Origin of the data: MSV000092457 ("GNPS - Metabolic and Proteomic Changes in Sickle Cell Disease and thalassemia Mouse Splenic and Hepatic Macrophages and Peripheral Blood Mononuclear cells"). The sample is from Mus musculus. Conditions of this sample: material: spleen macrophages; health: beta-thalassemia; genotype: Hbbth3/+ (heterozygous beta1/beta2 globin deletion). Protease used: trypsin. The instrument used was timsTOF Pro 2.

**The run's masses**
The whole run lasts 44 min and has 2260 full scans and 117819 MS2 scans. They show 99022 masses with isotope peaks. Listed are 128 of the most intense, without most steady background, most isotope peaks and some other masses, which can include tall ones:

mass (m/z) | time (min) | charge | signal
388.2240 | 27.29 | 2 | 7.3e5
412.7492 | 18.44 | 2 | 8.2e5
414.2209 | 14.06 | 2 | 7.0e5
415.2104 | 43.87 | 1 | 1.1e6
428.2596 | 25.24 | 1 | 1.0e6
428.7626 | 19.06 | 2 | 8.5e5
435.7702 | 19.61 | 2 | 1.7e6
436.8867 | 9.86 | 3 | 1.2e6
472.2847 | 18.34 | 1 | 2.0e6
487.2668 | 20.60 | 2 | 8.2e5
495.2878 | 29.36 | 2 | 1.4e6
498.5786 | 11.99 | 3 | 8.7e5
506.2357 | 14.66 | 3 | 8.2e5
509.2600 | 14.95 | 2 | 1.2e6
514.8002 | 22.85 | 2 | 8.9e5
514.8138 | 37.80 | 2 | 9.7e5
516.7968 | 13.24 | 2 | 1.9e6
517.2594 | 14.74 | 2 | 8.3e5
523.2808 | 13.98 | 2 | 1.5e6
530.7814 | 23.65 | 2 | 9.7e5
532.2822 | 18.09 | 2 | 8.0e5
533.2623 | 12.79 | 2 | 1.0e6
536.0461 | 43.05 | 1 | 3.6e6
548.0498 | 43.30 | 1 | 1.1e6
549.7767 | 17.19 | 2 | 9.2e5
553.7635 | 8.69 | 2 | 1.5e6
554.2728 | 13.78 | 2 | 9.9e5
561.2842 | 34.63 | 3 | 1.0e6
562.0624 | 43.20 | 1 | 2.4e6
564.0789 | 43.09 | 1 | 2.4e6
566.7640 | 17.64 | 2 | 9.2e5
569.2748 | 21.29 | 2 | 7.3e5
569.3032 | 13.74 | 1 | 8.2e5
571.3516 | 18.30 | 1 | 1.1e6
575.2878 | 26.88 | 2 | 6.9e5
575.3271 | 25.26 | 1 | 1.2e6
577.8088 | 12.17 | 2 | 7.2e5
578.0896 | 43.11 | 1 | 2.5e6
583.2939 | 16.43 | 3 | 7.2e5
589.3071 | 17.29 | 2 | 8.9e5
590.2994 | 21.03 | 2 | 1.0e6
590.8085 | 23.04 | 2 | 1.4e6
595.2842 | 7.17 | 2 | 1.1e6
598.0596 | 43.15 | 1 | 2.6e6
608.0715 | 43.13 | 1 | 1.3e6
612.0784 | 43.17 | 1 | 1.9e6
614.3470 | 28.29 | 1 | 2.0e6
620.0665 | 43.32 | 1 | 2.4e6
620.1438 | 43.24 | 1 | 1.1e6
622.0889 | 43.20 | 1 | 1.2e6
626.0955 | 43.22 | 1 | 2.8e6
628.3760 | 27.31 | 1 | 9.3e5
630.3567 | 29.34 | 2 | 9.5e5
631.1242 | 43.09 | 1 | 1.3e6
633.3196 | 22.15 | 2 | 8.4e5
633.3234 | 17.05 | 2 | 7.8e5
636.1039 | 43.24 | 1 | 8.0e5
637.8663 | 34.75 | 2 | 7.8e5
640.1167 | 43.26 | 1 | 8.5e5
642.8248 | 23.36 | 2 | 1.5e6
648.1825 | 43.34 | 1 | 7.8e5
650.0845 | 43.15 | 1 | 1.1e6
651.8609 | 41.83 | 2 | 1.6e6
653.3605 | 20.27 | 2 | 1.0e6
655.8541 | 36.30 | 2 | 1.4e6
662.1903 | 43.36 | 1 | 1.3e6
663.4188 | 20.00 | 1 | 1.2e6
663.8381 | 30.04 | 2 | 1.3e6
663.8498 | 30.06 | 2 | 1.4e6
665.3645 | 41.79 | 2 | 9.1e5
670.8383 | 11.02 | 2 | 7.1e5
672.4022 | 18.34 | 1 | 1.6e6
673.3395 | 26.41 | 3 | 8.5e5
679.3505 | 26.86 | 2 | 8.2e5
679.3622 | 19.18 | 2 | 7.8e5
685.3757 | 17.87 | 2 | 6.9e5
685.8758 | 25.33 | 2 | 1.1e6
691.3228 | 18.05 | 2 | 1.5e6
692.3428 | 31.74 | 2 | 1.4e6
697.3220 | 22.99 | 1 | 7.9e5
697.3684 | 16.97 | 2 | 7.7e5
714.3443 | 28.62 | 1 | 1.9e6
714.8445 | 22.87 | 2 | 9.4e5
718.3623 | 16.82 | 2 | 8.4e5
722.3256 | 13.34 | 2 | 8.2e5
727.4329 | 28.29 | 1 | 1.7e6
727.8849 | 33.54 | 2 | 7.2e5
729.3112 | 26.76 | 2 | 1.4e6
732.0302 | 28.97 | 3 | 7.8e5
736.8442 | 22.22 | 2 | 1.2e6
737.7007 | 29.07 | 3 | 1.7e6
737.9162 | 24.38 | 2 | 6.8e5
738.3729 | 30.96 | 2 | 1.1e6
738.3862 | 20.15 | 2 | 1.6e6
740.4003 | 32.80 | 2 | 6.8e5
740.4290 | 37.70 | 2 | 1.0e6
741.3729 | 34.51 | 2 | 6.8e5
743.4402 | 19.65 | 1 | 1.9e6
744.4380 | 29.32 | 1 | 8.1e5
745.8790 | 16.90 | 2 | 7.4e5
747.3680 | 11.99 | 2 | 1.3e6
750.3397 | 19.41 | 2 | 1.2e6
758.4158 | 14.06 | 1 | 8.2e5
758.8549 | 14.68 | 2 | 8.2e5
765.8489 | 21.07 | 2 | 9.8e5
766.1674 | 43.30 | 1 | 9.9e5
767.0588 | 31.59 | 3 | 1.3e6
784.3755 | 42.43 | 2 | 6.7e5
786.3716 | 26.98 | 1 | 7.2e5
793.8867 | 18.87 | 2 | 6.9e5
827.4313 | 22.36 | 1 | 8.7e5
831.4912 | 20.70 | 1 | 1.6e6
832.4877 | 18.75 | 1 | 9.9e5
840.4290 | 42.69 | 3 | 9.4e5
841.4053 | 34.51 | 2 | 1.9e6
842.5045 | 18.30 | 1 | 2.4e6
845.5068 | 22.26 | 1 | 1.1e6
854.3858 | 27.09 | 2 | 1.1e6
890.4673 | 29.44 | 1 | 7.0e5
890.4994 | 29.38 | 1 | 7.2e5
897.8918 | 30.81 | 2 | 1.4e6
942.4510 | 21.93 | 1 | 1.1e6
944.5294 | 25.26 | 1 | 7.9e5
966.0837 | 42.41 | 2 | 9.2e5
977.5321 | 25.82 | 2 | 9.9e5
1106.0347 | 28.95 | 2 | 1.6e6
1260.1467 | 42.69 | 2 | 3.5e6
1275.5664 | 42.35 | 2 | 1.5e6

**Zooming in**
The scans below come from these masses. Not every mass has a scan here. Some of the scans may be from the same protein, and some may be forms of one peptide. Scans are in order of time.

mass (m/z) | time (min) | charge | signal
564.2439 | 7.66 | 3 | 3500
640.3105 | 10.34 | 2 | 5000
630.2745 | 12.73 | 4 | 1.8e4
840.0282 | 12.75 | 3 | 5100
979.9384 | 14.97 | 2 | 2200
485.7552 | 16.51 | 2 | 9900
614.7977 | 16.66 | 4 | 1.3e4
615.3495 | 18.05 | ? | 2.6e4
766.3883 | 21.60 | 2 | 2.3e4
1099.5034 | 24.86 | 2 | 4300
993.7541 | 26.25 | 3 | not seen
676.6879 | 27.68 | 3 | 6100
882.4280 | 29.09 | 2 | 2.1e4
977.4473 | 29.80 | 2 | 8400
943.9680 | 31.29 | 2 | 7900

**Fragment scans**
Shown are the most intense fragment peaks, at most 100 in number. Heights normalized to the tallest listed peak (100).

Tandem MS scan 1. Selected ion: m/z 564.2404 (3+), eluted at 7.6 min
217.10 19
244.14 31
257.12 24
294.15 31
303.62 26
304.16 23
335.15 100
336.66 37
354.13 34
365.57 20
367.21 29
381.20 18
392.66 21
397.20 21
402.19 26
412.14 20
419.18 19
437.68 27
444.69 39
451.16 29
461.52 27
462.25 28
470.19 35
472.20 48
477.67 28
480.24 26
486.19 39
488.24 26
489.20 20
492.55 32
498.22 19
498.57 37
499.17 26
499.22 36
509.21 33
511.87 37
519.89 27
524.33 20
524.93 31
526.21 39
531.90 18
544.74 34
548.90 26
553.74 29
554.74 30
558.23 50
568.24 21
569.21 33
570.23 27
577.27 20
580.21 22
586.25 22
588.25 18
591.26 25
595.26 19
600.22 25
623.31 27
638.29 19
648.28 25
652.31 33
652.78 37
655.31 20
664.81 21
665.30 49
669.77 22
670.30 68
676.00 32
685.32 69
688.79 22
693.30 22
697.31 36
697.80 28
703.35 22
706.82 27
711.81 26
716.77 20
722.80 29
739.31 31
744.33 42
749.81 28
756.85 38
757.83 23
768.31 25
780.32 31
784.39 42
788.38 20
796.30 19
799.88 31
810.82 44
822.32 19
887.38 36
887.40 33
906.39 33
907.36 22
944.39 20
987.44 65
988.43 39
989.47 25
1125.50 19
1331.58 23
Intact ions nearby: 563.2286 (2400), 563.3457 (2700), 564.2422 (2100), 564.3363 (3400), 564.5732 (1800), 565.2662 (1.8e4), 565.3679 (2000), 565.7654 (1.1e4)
Proposed sequence: NTM[Oxidation]FGHTNSVNHC[Carbamidomethyl]R, probability 99%
From: Apoptotic protease-activating factor 1 (Apaf1, O88879)
Peak assignments: 335.15 y2, 472.20 y3, 492.55 y12^3, 544.74 b10-NH3^2, 553.74 y9-H2O^2, 558.23 prec-H2O^3, 568.24 y4-H2O, 569.21 y4-NH3, 586.25 y4, 591.26 y10^2, 664.81 y11^2, 669.77 b12-H2O^2, 685.32 y5, 749.81 b13-H2O^2, 780.32 y13-NH3^2, 987.44 y8

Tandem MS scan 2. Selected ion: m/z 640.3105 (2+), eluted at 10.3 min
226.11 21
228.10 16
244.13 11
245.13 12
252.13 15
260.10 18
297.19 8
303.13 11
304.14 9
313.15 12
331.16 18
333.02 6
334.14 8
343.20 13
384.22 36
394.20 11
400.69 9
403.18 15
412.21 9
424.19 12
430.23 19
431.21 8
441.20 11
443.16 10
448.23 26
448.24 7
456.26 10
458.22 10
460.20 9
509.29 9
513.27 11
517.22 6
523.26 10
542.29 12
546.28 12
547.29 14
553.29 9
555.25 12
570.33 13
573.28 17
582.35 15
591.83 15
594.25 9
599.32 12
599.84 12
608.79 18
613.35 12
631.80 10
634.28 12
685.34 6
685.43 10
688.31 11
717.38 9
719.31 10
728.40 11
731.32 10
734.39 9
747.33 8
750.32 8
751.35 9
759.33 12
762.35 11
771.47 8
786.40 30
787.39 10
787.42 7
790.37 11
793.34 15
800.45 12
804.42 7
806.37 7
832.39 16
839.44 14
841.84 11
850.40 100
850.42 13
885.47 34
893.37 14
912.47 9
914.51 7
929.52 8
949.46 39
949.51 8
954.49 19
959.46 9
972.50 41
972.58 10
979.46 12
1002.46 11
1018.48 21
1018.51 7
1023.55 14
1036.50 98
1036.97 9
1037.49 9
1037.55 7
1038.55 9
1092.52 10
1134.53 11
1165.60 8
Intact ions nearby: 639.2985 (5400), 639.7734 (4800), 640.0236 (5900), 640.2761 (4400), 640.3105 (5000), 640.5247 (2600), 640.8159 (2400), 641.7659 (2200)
Proposed sequence: DKSVTDSVM[Oxidation]GPK, probability 90%
From: Apoptotic protease-activating factor 1 (Apaf1, O88879)
Peak assignments: 226.11 b2-H2O, 244.13 b2, 313.15 b3-H2O, 331.16 b3, 403.18 int(SVTD), 412.21 b4-H2O, 430.23 b4, 448.23 y4, 513.27 b5-H2O, 547.29 y5, 570.33 y6-CH4SO, 631.80 prec-NH3^2, 786.40 y8-CH4SO, 804.42 a8, 832.39 b8, 850.40 y8, 885.47 y9-CH4SO, 949.46 y9, 972.50 y10-CH4SO, 1018.48 y10-H2O, 1036.50 y10

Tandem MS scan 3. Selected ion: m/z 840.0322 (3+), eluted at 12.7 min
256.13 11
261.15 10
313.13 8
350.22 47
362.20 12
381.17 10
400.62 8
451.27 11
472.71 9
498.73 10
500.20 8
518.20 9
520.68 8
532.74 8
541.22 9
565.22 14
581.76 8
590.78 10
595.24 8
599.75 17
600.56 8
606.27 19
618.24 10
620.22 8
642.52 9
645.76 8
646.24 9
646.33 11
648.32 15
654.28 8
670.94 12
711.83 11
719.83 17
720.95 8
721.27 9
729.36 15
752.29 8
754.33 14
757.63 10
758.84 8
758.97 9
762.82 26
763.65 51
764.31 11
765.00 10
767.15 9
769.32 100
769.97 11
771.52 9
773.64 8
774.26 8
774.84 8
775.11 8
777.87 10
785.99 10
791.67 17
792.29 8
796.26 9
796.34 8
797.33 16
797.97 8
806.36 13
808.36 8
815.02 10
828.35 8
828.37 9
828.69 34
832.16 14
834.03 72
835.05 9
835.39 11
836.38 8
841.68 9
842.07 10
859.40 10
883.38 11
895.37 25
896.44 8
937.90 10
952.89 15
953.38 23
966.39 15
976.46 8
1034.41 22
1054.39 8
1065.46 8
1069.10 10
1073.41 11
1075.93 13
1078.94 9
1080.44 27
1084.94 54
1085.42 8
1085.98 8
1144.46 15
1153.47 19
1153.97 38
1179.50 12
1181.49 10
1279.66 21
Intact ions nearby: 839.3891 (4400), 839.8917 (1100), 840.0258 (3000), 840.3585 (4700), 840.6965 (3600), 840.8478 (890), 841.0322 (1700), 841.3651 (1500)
Proposed sequence: LVHTYDEHSEQVNC[Carbamidomethyl]C[Carbamidomethyl]HFTNK, probability 99%
From: Apoptotic protease-activating factor 1 (Apaf1, O88879)
Peak assignments: 261.15 y2, 350.22 b3, 362.20 y3, 451.27 b4, 532.74 b9-H2O^2, 606.27 b10^2, 645.76 y10-NH3^2, 646.33 y5, 654.28 y10^2, 719.83 b12^2, 729.36 b6, 769.32 y18^3, 806.36 y6, 834.03 prec-H2O^3, 895.37 y14^2, 952.89 y15^2, 953.38 y15^2 13C, 966.39 y7, 1034.41 y16^2, 1075.93 y17-H2O^2, 1078.94 b17^2, 1080.44 y8, 1084.94 y17^2, 1144.46 y18-H2O^2, 1153.47 y18^2, 1153.97 y18^2 13C, 1179.50 y9

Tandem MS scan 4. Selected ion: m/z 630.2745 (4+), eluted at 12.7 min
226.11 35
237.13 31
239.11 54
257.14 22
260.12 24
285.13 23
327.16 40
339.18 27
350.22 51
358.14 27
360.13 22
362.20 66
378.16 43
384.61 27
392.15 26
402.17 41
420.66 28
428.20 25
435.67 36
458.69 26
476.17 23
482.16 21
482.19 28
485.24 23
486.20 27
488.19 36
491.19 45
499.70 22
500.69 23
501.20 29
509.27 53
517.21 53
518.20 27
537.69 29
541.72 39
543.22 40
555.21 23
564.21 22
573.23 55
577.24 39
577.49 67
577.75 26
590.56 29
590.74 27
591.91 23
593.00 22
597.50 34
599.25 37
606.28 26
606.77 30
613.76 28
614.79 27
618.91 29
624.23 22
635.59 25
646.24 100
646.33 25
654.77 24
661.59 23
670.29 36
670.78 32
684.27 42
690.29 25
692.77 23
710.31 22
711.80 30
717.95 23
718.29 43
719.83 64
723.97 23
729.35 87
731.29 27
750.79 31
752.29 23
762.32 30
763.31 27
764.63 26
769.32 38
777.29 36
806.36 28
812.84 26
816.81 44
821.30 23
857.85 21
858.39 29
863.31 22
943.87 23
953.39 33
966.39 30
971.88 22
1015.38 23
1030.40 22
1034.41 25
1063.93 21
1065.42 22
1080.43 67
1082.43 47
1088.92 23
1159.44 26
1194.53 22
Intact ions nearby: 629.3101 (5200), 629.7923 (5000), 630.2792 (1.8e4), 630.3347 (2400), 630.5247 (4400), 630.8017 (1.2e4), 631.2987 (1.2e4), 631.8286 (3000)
Same neutral mass as scan 3, in a different charge state and at about the same time. The peaks in common include scan 3's b12^2, y3, y5, y6, y7, y8, y16^2 and y18^3.
Proposed sequence: LVHTYDEHSEQVNC[Carbamidomethyl]C[Carbamidomethyl]HFTNK, probability 99%
From: Apoptotic protease-activating factor 1 (Apaf1, O88879)
Peak assignments: 350.22 b3, 362.20 y3, 509.27 y4, 517.21 int(HTYD), 577.24 y18^4, 577.49 y18^4 13C, 606.28 b10^2, 635.59 y15^3, 646.33 y5, 670.29 b11^2, 719.83 b12^2, 729.35 b6, 762.32 y12^2, 769.32 y18^3, 806.36 y6, 858.39 b7, 943.87 y15-H2O^2, 966.39 y7, 1034.41 y16^2, 1080.43 y8

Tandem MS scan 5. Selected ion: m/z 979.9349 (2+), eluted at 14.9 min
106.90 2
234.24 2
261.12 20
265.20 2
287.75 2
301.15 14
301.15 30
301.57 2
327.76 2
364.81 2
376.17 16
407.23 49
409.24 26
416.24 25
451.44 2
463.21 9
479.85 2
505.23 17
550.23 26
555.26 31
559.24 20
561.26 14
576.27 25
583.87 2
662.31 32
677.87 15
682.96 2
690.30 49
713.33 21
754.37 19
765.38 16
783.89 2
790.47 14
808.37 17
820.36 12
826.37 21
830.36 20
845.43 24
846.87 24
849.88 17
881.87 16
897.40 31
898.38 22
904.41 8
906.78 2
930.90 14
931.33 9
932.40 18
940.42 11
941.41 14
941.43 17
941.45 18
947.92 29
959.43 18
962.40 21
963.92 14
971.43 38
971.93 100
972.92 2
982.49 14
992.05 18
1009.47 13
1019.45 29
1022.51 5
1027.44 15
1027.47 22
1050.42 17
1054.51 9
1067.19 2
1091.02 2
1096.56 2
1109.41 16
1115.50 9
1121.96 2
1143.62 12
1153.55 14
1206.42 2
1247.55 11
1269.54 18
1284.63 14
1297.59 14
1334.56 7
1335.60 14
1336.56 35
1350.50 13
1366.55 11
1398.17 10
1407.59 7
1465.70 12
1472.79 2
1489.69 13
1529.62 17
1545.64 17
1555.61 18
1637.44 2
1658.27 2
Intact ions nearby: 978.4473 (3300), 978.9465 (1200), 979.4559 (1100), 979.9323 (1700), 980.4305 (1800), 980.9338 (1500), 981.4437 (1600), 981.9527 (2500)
Proposed sequence: SVNLM[Oxidation]EQNSNNSAM[Oxidation]PYK, probability 99%
From: Supervillin (Svil, Q8K4L3)
Peak assignments: 301.15 b3, 407.23 y3, 505.23 y9-H2O^2, 662.31 a6, 690.30 b6, 754.37 b7-CH4SO, 808.37 y7-H2O, 826.37 y7, 932.40 b8, 940.42 y8, 971.43 prec-NH3^2, 1019.45 b9, 1027.47 y9, 1247.55 b11, 1269.54 y11, 1334.56 b12, 1545.64 y13

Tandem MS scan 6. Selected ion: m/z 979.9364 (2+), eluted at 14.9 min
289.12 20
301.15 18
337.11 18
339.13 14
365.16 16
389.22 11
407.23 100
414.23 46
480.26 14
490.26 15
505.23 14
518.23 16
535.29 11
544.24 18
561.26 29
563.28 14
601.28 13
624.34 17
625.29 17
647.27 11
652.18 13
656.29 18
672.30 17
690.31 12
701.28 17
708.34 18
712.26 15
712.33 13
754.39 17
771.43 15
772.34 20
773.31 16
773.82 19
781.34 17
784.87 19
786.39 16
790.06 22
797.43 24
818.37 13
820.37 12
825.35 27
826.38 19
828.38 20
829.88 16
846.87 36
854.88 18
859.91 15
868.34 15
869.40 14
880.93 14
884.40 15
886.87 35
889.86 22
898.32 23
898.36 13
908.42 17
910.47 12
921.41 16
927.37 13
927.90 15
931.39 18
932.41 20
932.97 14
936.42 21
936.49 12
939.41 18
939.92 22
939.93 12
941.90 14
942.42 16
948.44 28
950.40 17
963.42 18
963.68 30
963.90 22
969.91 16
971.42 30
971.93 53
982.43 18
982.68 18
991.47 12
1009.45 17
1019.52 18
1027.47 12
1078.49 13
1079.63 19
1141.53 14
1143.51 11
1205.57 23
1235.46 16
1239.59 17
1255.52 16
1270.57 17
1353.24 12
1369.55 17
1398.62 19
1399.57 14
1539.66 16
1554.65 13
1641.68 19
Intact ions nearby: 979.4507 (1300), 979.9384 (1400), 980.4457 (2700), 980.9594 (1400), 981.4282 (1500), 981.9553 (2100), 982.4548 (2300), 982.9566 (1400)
Same precursor as scan 5 and at about the same time. The peaks in common include that scan's b3, b6, b8, y3, y7 and y9.
Proposed sequence: SVNLM[Oxidation]EQNSNNSAM[Oxidation]PYK, probability 99%
From: Supervillin (Svil, Q8K4L3)
Peak assignments: 301.15 b3, 389.22 y3-H2O, 407.23 y3, 414.23 b4, 505.23 y9-H2O^2, 518.23 int(LM[Oxidation]EQ), 544.24 b5-NH3, 561.26 b5, 625.29 y5, 672.30 b6-H2O, 690.31 b6, 712.33 y6, 773.31 y13^2, 773.82 y13^2 13C, 818.37 b7, 826.38 y7, 854.88 y15-CH4SO^2, 886.87 y15^2, 927.90 y16-NH3^2, 932.41 b8, 936.42 y16^2, 971.42 prec-NH3^2, 971.93 prec-NH3^2 13C, 1009.45 y9-H2O, 1027.47 y9, 1398.62 y12, 1641.68 y14-NH3

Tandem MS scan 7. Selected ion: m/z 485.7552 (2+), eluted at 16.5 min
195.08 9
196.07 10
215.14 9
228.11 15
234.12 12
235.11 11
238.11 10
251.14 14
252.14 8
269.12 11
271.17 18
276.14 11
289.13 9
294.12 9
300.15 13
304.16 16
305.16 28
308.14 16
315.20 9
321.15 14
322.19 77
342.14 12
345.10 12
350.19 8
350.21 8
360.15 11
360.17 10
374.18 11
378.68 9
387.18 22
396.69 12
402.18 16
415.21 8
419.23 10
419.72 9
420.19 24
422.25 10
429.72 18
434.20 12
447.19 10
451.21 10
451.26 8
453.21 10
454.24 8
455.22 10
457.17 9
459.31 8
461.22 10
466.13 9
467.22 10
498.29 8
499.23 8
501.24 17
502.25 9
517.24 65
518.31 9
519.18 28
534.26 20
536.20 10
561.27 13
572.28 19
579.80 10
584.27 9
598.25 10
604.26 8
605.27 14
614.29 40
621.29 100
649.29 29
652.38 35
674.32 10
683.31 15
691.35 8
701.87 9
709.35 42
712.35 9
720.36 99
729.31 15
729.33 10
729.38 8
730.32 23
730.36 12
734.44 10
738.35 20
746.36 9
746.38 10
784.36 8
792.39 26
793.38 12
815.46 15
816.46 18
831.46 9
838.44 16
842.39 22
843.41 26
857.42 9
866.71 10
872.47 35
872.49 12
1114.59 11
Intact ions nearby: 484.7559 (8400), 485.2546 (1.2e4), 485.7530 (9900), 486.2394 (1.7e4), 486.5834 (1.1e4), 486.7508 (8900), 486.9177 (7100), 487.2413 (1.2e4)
Proposed sequence: IHVSPDFR, probability 98%
From: Apoptotic protease-activating factor 1 (Apaf1, O88879)
Peak assignments: 251.14 b2, 305.16 y2-NH3, 322.19 y2, 350.21 b3, 360.15 int(PDF), 419.23 b4-H2O, 420.19 y3-NH3, 447.19 int(SPDF), 517.24 y4-NH3, 534.26 y4, 604.26 y5-NH3, 621.29 y5, 720.36 y6, 857.42 y7

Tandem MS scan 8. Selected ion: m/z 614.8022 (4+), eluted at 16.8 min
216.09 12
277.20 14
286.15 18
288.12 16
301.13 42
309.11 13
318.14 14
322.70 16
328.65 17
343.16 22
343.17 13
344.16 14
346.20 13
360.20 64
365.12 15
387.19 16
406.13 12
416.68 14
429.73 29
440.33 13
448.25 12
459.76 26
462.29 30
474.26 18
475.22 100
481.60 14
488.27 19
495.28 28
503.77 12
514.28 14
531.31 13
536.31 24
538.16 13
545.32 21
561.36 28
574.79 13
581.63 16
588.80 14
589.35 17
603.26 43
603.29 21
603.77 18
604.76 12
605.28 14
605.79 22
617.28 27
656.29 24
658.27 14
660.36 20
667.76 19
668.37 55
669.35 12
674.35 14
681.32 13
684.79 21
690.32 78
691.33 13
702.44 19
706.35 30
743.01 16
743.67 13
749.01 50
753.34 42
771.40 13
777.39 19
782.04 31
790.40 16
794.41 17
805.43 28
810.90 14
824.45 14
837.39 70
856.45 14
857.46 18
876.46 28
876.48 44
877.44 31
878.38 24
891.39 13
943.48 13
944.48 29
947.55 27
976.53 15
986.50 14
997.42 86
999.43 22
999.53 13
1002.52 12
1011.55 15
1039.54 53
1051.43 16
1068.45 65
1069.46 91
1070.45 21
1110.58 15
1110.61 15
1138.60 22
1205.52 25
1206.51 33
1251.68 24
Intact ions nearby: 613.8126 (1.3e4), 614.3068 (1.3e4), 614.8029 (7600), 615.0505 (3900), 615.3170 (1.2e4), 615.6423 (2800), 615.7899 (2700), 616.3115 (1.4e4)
Proposed sequence: LVVRPHTDAVYHAC[Carbamidomethyl]FSQDGQR, probability 99%
From: Apoptotic protease-activating factor 1 (Apaf1, O88879)
Peak assignments: 286.15 y2-NH3, 288.12 int(TDA), 343.17 y3-NH3, 360.20 y3, 387.19 int(TDAV), 459.76 b8^2, 475.22 y4, 495.28 b9^2, 536.31 b10-NH3^2, 603.26 y10^2, 603.29 y5, 684.79 y11^2, 690.32 y6, 702.44 b6, 837.39 y7, 997.42 y8, 1051.43 y9-NH3, 1068.45 y9, 1205.52 y10, 1251.68 b11

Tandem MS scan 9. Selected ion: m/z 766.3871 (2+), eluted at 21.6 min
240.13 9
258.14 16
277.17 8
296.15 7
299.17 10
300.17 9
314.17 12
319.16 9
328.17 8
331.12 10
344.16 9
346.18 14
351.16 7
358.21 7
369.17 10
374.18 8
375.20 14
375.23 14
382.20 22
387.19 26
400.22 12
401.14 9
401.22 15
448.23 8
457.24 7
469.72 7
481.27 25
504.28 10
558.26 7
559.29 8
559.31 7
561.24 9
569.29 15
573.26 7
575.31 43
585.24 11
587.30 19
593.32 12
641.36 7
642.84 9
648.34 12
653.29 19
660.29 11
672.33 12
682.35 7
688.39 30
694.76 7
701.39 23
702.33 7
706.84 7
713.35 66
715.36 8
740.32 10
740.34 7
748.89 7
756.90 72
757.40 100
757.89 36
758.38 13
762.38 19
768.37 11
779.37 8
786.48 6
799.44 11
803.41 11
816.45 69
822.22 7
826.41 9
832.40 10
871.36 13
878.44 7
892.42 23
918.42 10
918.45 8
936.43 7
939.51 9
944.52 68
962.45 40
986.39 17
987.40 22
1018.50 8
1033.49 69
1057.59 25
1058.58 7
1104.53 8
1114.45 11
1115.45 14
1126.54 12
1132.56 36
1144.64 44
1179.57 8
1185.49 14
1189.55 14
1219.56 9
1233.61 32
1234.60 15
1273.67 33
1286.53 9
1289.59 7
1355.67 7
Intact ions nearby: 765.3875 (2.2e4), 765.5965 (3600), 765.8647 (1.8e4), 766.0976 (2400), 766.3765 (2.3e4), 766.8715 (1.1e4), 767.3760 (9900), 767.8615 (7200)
Proposed sequence: NALTVAAEDSGVQTR, probability 90%
From: Supervillin (Svil, Q8K4L3)
Peak assignments: 299.17 b3, 382.20 b4-H2O, 400.22 b4, 481.27 b5-H2O, 641.36 b7, 762.38 y7, 962.45 y9, 1033.49 y10, 1132.56 y11, 1233.61 y12
Looks chimeric with: EKESLQQLAEVTR/2 at m/z 765.91, with 258.14 b2, 375.23 y3, 387.19 b3, 504.28 y4, 575.31 y5, 587.30 b5, 688.39 y6, 816.45 y7, 944.52 y8, 1057.59 y9, 1144.64 y10, 1273.67 y11

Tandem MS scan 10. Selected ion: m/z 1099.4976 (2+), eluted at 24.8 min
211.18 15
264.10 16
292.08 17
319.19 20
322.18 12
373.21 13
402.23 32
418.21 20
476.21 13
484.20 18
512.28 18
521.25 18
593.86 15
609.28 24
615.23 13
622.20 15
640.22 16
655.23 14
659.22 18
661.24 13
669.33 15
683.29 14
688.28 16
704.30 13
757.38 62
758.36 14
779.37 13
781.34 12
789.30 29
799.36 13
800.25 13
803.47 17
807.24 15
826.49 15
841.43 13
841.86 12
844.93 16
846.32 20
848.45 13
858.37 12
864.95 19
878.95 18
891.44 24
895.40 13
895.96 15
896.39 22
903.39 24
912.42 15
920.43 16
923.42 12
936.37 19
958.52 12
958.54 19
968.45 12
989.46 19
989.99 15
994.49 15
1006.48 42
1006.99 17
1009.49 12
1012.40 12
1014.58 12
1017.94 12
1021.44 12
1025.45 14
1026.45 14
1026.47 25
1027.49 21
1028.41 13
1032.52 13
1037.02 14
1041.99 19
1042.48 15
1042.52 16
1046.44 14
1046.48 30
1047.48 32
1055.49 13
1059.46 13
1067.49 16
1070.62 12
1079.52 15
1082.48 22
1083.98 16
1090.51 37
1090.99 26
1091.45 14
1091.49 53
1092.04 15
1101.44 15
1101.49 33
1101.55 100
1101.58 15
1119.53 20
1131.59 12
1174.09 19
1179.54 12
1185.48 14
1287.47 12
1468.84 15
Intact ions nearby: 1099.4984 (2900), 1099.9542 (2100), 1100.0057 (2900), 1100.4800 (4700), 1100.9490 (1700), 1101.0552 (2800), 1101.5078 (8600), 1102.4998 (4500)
Proposed sequence: DFTC[Carbamidomethyl]HQGTVLSC[Carbamidomethyl]AISSDATK, probability 90%
From: Apoptotic protease-activating factor 1 (Apaf1, O88879)
Peak assignments: 319.19 y3, 521.25 y5, 661.24 b5, 789.30 b6, 846.32 b7, 968.45 y18^2, 1017.94 b19-NH3^2, 1021.44 y10-H2O, 1026.45 b19^2, 1028.41 b9-H2O, 1041.99 y19^2, 1046.44 b9, 1090.99 prec-NH3^2, 1091.49 prec-NH3^2 13C

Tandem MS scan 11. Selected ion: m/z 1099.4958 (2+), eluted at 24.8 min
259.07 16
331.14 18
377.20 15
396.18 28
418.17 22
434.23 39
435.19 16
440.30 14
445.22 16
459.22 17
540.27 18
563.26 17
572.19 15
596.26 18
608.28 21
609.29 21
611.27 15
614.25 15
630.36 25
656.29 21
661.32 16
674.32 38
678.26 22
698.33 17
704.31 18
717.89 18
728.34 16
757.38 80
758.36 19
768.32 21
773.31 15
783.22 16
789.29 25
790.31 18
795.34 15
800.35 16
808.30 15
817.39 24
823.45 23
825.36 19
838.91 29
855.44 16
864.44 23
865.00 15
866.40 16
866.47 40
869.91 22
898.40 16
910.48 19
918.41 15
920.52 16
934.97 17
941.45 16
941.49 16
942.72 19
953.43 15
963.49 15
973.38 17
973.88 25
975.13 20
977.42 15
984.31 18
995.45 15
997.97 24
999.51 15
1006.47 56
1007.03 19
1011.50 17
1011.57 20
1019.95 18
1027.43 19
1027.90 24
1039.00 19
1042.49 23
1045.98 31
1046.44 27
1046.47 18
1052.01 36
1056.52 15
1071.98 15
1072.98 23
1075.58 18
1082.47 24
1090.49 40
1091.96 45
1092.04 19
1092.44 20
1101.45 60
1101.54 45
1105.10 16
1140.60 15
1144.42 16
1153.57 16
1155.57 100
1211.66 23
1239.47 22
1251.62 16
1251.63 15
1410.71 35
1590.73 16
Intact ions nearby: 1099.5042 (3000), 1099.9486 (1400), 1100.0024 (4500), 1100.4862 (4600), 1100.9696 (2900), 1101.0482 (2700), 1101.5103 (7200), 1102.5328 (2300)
Proposed sequence: DFTC[Carbamidomethyl]HQGTVLSC[Carbamidomethyl]AISSDATK, probability 90%
From: Apoptotic protease-activating factor 1 (Apaf1, O88879)
Peak assignments: 434.23 y4, 608.28 y6, 789.29 b6, 1046.44 b9, 1090.49 prec-H2O^2, 1251.62 y12, 1590.73 b14

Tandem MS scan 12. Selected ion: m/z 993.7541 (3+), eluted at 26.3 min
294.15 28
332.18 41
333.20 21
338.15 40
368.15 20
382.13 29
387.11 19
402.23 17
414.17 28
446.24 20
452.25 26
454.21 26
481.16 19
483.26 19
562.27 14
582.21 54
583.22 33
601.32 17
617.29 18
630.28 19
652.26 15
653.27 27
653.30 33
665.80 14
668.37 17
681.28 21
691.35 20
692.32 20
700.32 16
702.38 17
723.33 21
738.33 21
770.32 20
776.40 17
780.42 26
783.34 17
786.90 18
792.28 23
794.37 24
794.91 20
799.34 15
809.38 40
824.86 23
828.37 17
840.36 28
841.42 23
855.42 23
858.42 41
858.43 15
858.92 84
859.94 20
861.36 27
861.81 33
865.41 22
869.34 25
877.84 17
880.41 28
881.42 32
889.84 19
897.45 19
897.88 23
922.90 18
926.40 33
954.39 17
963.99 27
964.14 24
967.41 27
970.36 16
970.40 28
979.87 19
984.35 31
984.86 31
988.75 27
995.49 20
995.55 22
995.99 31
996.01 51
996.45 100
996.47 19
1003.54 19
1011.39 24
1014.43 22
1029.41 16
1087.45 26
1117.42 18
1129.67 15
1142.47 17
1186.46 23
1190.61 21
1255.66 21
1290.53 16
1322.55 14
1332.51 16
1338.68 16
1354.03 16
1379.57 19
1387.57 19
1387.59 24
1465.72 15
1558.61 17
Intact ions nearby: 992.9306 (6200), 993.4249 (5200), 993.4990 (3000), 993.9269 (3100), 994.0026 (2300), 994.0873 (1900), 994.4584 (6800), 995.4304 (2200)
Proposed sequence: AHEDEVLC[Carbamidomethyl]C[Carbamidomethyl]AFSSDDSYIATC[Carbamidomethyl]SADKK, probability 90%
From: Apoptotic protease-activating factor 1 (Apaf1, O88879)
Peak assignments: 338.15 b3, 582.21 b5, 681.28 b6, 794.37 b7, 809.38 y7, 880.41 y8, 897.88 y16^2, 926.40 a8, 954.39 b8, 984.86 b17-H2O^2, 1332.51 b11

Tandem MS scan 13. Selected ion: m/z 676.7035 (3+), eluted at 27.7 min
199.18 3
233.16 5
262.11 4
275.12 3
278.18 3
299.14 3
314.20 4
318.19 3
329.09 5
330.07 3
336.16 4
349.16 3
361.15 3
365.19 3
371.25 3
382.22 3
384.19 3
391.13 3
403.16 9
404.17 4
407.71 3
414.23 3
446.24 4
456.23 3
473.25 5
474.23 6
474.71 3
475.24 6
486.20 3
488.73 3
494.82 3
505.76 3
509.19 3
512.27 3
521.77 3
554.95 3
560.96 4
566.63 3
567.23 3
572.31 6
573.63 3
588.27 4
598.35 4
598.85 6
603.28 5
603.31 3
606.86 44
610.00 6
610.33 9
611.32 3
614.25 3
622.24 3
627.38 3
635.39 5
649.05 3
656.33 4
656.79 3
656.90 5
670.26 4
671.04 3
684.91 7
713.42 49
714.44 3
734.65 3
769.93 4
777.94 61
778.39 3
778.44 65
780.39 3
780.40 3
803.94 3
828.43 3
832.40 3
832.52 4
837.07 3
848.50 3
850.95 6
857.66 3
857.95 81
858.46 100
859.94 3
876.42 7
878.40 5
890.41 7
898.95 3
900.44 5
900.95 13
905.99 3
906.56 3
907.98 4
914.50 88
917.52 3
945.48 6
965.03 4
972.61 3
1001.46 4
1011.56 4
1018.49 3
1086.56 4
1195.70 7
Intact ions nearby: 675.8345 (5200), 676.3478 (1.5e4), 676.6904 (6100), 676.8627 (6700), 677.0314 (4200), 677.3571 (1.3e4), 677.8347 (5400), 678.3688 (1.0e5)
Proposed sequence: TVLC[Carbamidomethyl]EGGVPQRPVIFVTR, probability 90%
From: Apoptotic protease-activating factor 1 (Apaf1, O88879)
Peak assignments: 446.24 a4, 456.23 b4-H2O, 474.23 b4, 572.31 y15^3, 598.35 y10-NH3^2, 603.28 b5, 606.86 y10^2, 610.00 y16^3, 610.33 y16^3 13C, 635.39 y5, 671.04 prec-NH3^3, 684.91 y12^2, 713.42 y13^2, 777.94 y14^2, 778.44 y14^2 13C, 857.95 y15^2, 858.46 y15^2 13C, 905.99 y16-NH3^2, 914.50 y16^2, 1195.70 y10-NH3

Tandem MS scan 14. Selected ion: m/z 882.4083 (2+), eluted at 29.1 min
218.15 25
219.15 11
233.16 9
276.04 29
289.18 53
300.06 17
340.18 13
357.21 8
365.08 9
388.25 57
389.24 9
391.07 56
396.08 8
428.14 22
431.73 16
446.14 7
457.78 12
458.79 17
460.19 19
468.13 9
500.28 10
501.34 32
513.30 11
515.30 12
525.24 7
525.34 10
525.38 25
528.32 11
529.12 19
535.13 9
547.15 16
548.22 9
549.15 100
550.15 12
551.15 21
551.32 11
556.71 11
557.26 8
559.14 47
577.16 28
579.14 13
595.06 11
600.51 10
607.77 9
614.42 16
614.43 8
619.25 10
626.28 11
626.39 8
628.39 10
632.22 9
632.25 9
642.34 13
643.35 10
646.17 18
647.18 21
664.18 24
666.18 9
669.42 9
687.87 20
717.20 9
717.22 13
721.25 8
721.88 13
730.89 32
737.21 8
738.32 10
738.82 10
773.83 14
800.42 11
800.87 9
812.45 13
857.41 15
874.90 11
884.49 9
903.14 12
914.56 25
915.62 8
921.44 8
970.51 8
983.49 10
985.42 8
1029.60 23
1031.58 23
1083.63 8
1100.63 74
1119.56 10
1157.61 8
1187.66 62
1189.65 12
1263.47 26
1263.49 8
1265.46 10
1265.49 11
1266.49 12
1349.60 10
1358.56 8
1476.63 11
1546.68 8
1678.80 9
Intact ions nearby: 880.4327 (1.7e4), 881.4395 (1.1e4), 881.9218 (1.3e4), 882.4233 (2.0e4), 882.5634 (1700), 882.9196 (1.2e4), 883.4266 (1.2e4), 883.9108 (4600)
Proposed sequence: C[Pyro-carbamidomethyl]C[Carbamidomethyl]SWSADGDKIIVAAK, probability 90%
From: Apoptotic protease-activating factor 1 (Apaf1, O88879)
Peak assignments: 218.15 y2, 276.04 a2, 289.18 y3, 357.21 int(DKI), 388.25 y4, 391.07 b3, 457.78 y9^2, 501.34 y5, 515.30 y10^2, 549.15 a4, 559.14 b4-H2O, 577.16 b4, 614.42 y6, 632.25 b11^2, 646.17 b5-H2O, 664.18 b5, 717.20 b6-H2O, 721.88 y14-H2O^2, 730.89 y14^2, 738.32 b13^2, 738.82 b13^2 13C, 773.83 b14^2, 914.56 y9, 1029.60 y10, 1100.63 y11, 1187.66 y12, 1263.47 b11, 1358.56 b12-H2O, 1546.68 b14

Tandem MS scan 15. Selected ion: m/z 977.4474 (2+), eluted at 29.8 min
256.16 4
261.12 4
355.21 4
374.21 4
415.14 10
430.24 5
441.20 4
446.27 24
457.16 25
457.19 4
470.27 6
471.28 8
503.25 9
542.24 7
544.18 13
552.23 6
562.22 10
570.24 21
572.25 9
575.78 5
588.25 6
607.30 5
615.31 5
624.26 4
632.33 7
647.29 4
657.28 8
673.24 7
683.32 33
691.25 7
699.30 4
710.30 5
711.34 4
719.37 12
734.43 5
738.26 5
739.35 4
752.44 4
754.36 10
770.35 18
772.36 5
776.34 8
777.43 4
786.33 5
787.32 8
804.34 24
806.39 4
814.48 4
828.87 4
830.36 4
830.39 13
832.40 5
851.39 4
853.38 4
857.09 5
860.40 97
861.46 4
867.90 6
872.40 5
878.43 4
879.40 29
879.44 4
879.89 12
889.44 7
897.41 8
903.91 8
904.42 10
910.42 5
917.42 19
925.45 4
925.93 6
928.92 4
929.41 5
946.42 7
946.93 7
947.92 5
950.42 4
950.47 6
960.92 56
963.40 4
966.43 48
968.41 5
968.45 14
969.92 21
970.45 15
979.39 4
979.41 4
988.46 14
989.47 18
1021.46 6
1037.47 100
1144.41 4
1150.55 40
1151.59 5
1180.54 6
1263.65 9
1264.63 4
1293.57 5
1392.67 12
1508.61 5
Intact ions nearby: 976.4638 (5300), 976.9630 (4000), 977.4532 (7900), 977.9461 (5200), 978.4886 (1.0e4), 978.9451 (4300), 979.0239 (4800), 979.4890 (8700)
Proposed sequence: FSPDDELLASC[Carbamidomethyl]SADGTLR, probability 99%
From: Apoptotic protease-activating factor 1 (Apaf1, O88879)
Peak assignments: 415.14 int(SPDD), 446.27 y4, 457.16 int(PDDE), 562.22 b5, 570.24 int(PDDEL), 575.78 y11^2, 615.31 y6-NH3, 632.33 y6, 673.24 b6-H2O, 683.32 int(PDDELL), 691.25 b6, 719.37 y7, 754.36 y14^2, 776.34 a7, 786.33 b7-H2O, 804.34 b7, 851.39 y16-H2O^2, 860.40 y16^2, 879.40 y8, 903.91 y17^2, 904.42 y17^2 13C, 917.42 b8, 966.43 y9, 968.45 prec-H2O^2, 970.45 b9-H2O, 988.46 b9, 1037.47 y10, 1150.55 y11, 1263.65 y12, 1392.67 y13, 1508.61 b14

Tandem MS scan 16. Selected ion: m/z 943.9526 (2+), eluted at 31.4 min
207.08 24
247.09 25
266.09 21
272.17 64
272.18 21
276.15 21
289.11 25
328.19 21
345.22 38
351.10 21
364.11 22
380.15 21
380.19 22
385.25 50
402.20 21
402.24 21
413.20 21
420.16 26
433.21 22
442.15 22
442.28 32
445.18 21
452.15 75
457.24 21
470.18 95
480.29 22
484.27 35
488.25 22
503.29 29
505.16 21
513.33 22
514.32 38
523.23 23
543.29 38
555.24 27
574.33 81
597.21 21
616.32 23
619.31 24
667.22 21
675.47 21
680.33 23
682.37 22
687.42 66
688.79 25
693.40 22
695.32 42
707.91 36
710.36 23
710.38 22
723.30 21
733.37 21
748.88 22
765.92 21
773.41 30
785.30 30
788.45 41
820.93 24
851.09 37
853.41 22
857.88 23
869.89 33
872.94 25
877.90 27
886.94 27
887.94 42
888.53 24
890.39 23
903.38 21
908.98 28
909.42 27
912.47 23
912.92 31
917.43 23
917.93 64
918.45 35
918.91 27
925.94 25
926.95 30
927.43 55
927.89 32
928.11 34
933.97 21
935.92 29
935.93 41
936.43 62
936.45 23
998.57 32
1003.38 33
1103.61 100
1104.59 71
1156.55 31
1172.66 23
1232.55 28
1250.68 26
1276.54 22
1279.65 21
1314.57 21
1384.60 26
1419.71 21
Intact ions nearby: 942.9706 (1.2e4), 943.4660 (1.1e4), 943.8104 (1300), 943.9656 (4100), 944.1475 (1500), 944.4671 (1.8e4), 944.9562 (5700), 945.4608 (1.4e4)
Proposed sequence: M[Oxidation]SSNSNFSEVTLAGLASR, probability 90%
From: Supervillin (Svil, Q8K4L3)
Peak assignments: 207.08 a2, 503.29 y5, 574.33 y6, 687.42 y7, 788.45 y8, 998.57 y10-H2O, 1103.61 y11, 1250.68 y12, 1384.60 b13

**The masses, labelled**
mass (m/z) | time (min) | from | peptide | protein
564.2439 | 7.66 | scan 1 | NTM[Oxidation]FGHTNSVNHC[Carbamidomethyl]R | Apaf1
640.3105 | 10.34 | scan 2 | DKSVTDSVM[Oxidation]GPK | Apaf1
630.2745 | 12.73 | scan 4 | LVHTYDEHSEQVNC[Carbamidomethyl]C[Carbamidomethyl]HFTNK | Apaf1
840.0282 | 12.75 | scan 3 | LVHTYDEHSEQVNC[Carbamidomethyl]C[Carbamidomethyl]HFTNK | Apaf1
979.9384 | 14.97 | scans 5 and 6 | SVNLM[Oxidation]EQNSNNSAM[Oxidation]PYK | Svil
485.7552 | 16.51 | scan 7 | IHVSPDFR | Apaf1
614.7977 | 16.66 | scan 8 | LVVRPHTDAVYHAC[Carbamidomethyl]FSQDGQR | Apaf1
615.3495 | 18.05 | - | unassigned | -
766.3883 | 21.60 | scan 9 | NALTVAAEDSGVQTR | Svil
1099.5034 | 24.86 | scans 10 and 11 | DFTC[Carbamidomethyl]HQGTVLSC[Carbamidomethyl]AISSDATK | Apaf1
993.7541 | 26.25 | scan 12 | AHEDEVLC[Carbamidomethyl]C[Carbamidomethyl]AFSSDDSYIATC[Carbamidomethyl]SADKK | Apaf1
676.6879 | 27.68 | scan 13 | TVLC[Carbamidomethyl]EGGVPQRPVIFVTR | Apaf1
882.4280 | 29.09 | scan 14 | C[Pyro-carbamidomethyl]C[Carbamidomethyl]SWSADGDKIIVAAK | Apaf1
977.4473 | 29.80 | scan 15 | FSPDDELLASC[Carbamidomethyl]SADGTLR | Apaf1
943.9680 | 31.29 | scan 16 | M[Oxidation]SSNSNFSEVTLAGLASR | Svil

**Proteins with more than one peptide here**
- Scans 1, 2, 3, 4, 7, 8, 10, 11, 12, 13, 14 and 15: 10 peptides of Apoptotic protease-activating factor 1 (Apaf1, O88879). These scans cover residues 112-129, 266-277, 609-629, 655-680, 691-710, 737-768, 803-818, 1080-1099 and 1224-1231 of its 1249 residues.
- Scans 5, 6, 9 and 16: 3 peptides of Supervillin (Svil, Q8K4L3). These scans cover residues 911-925, 1354-1371 and 1381-1397 of its 2170 residues.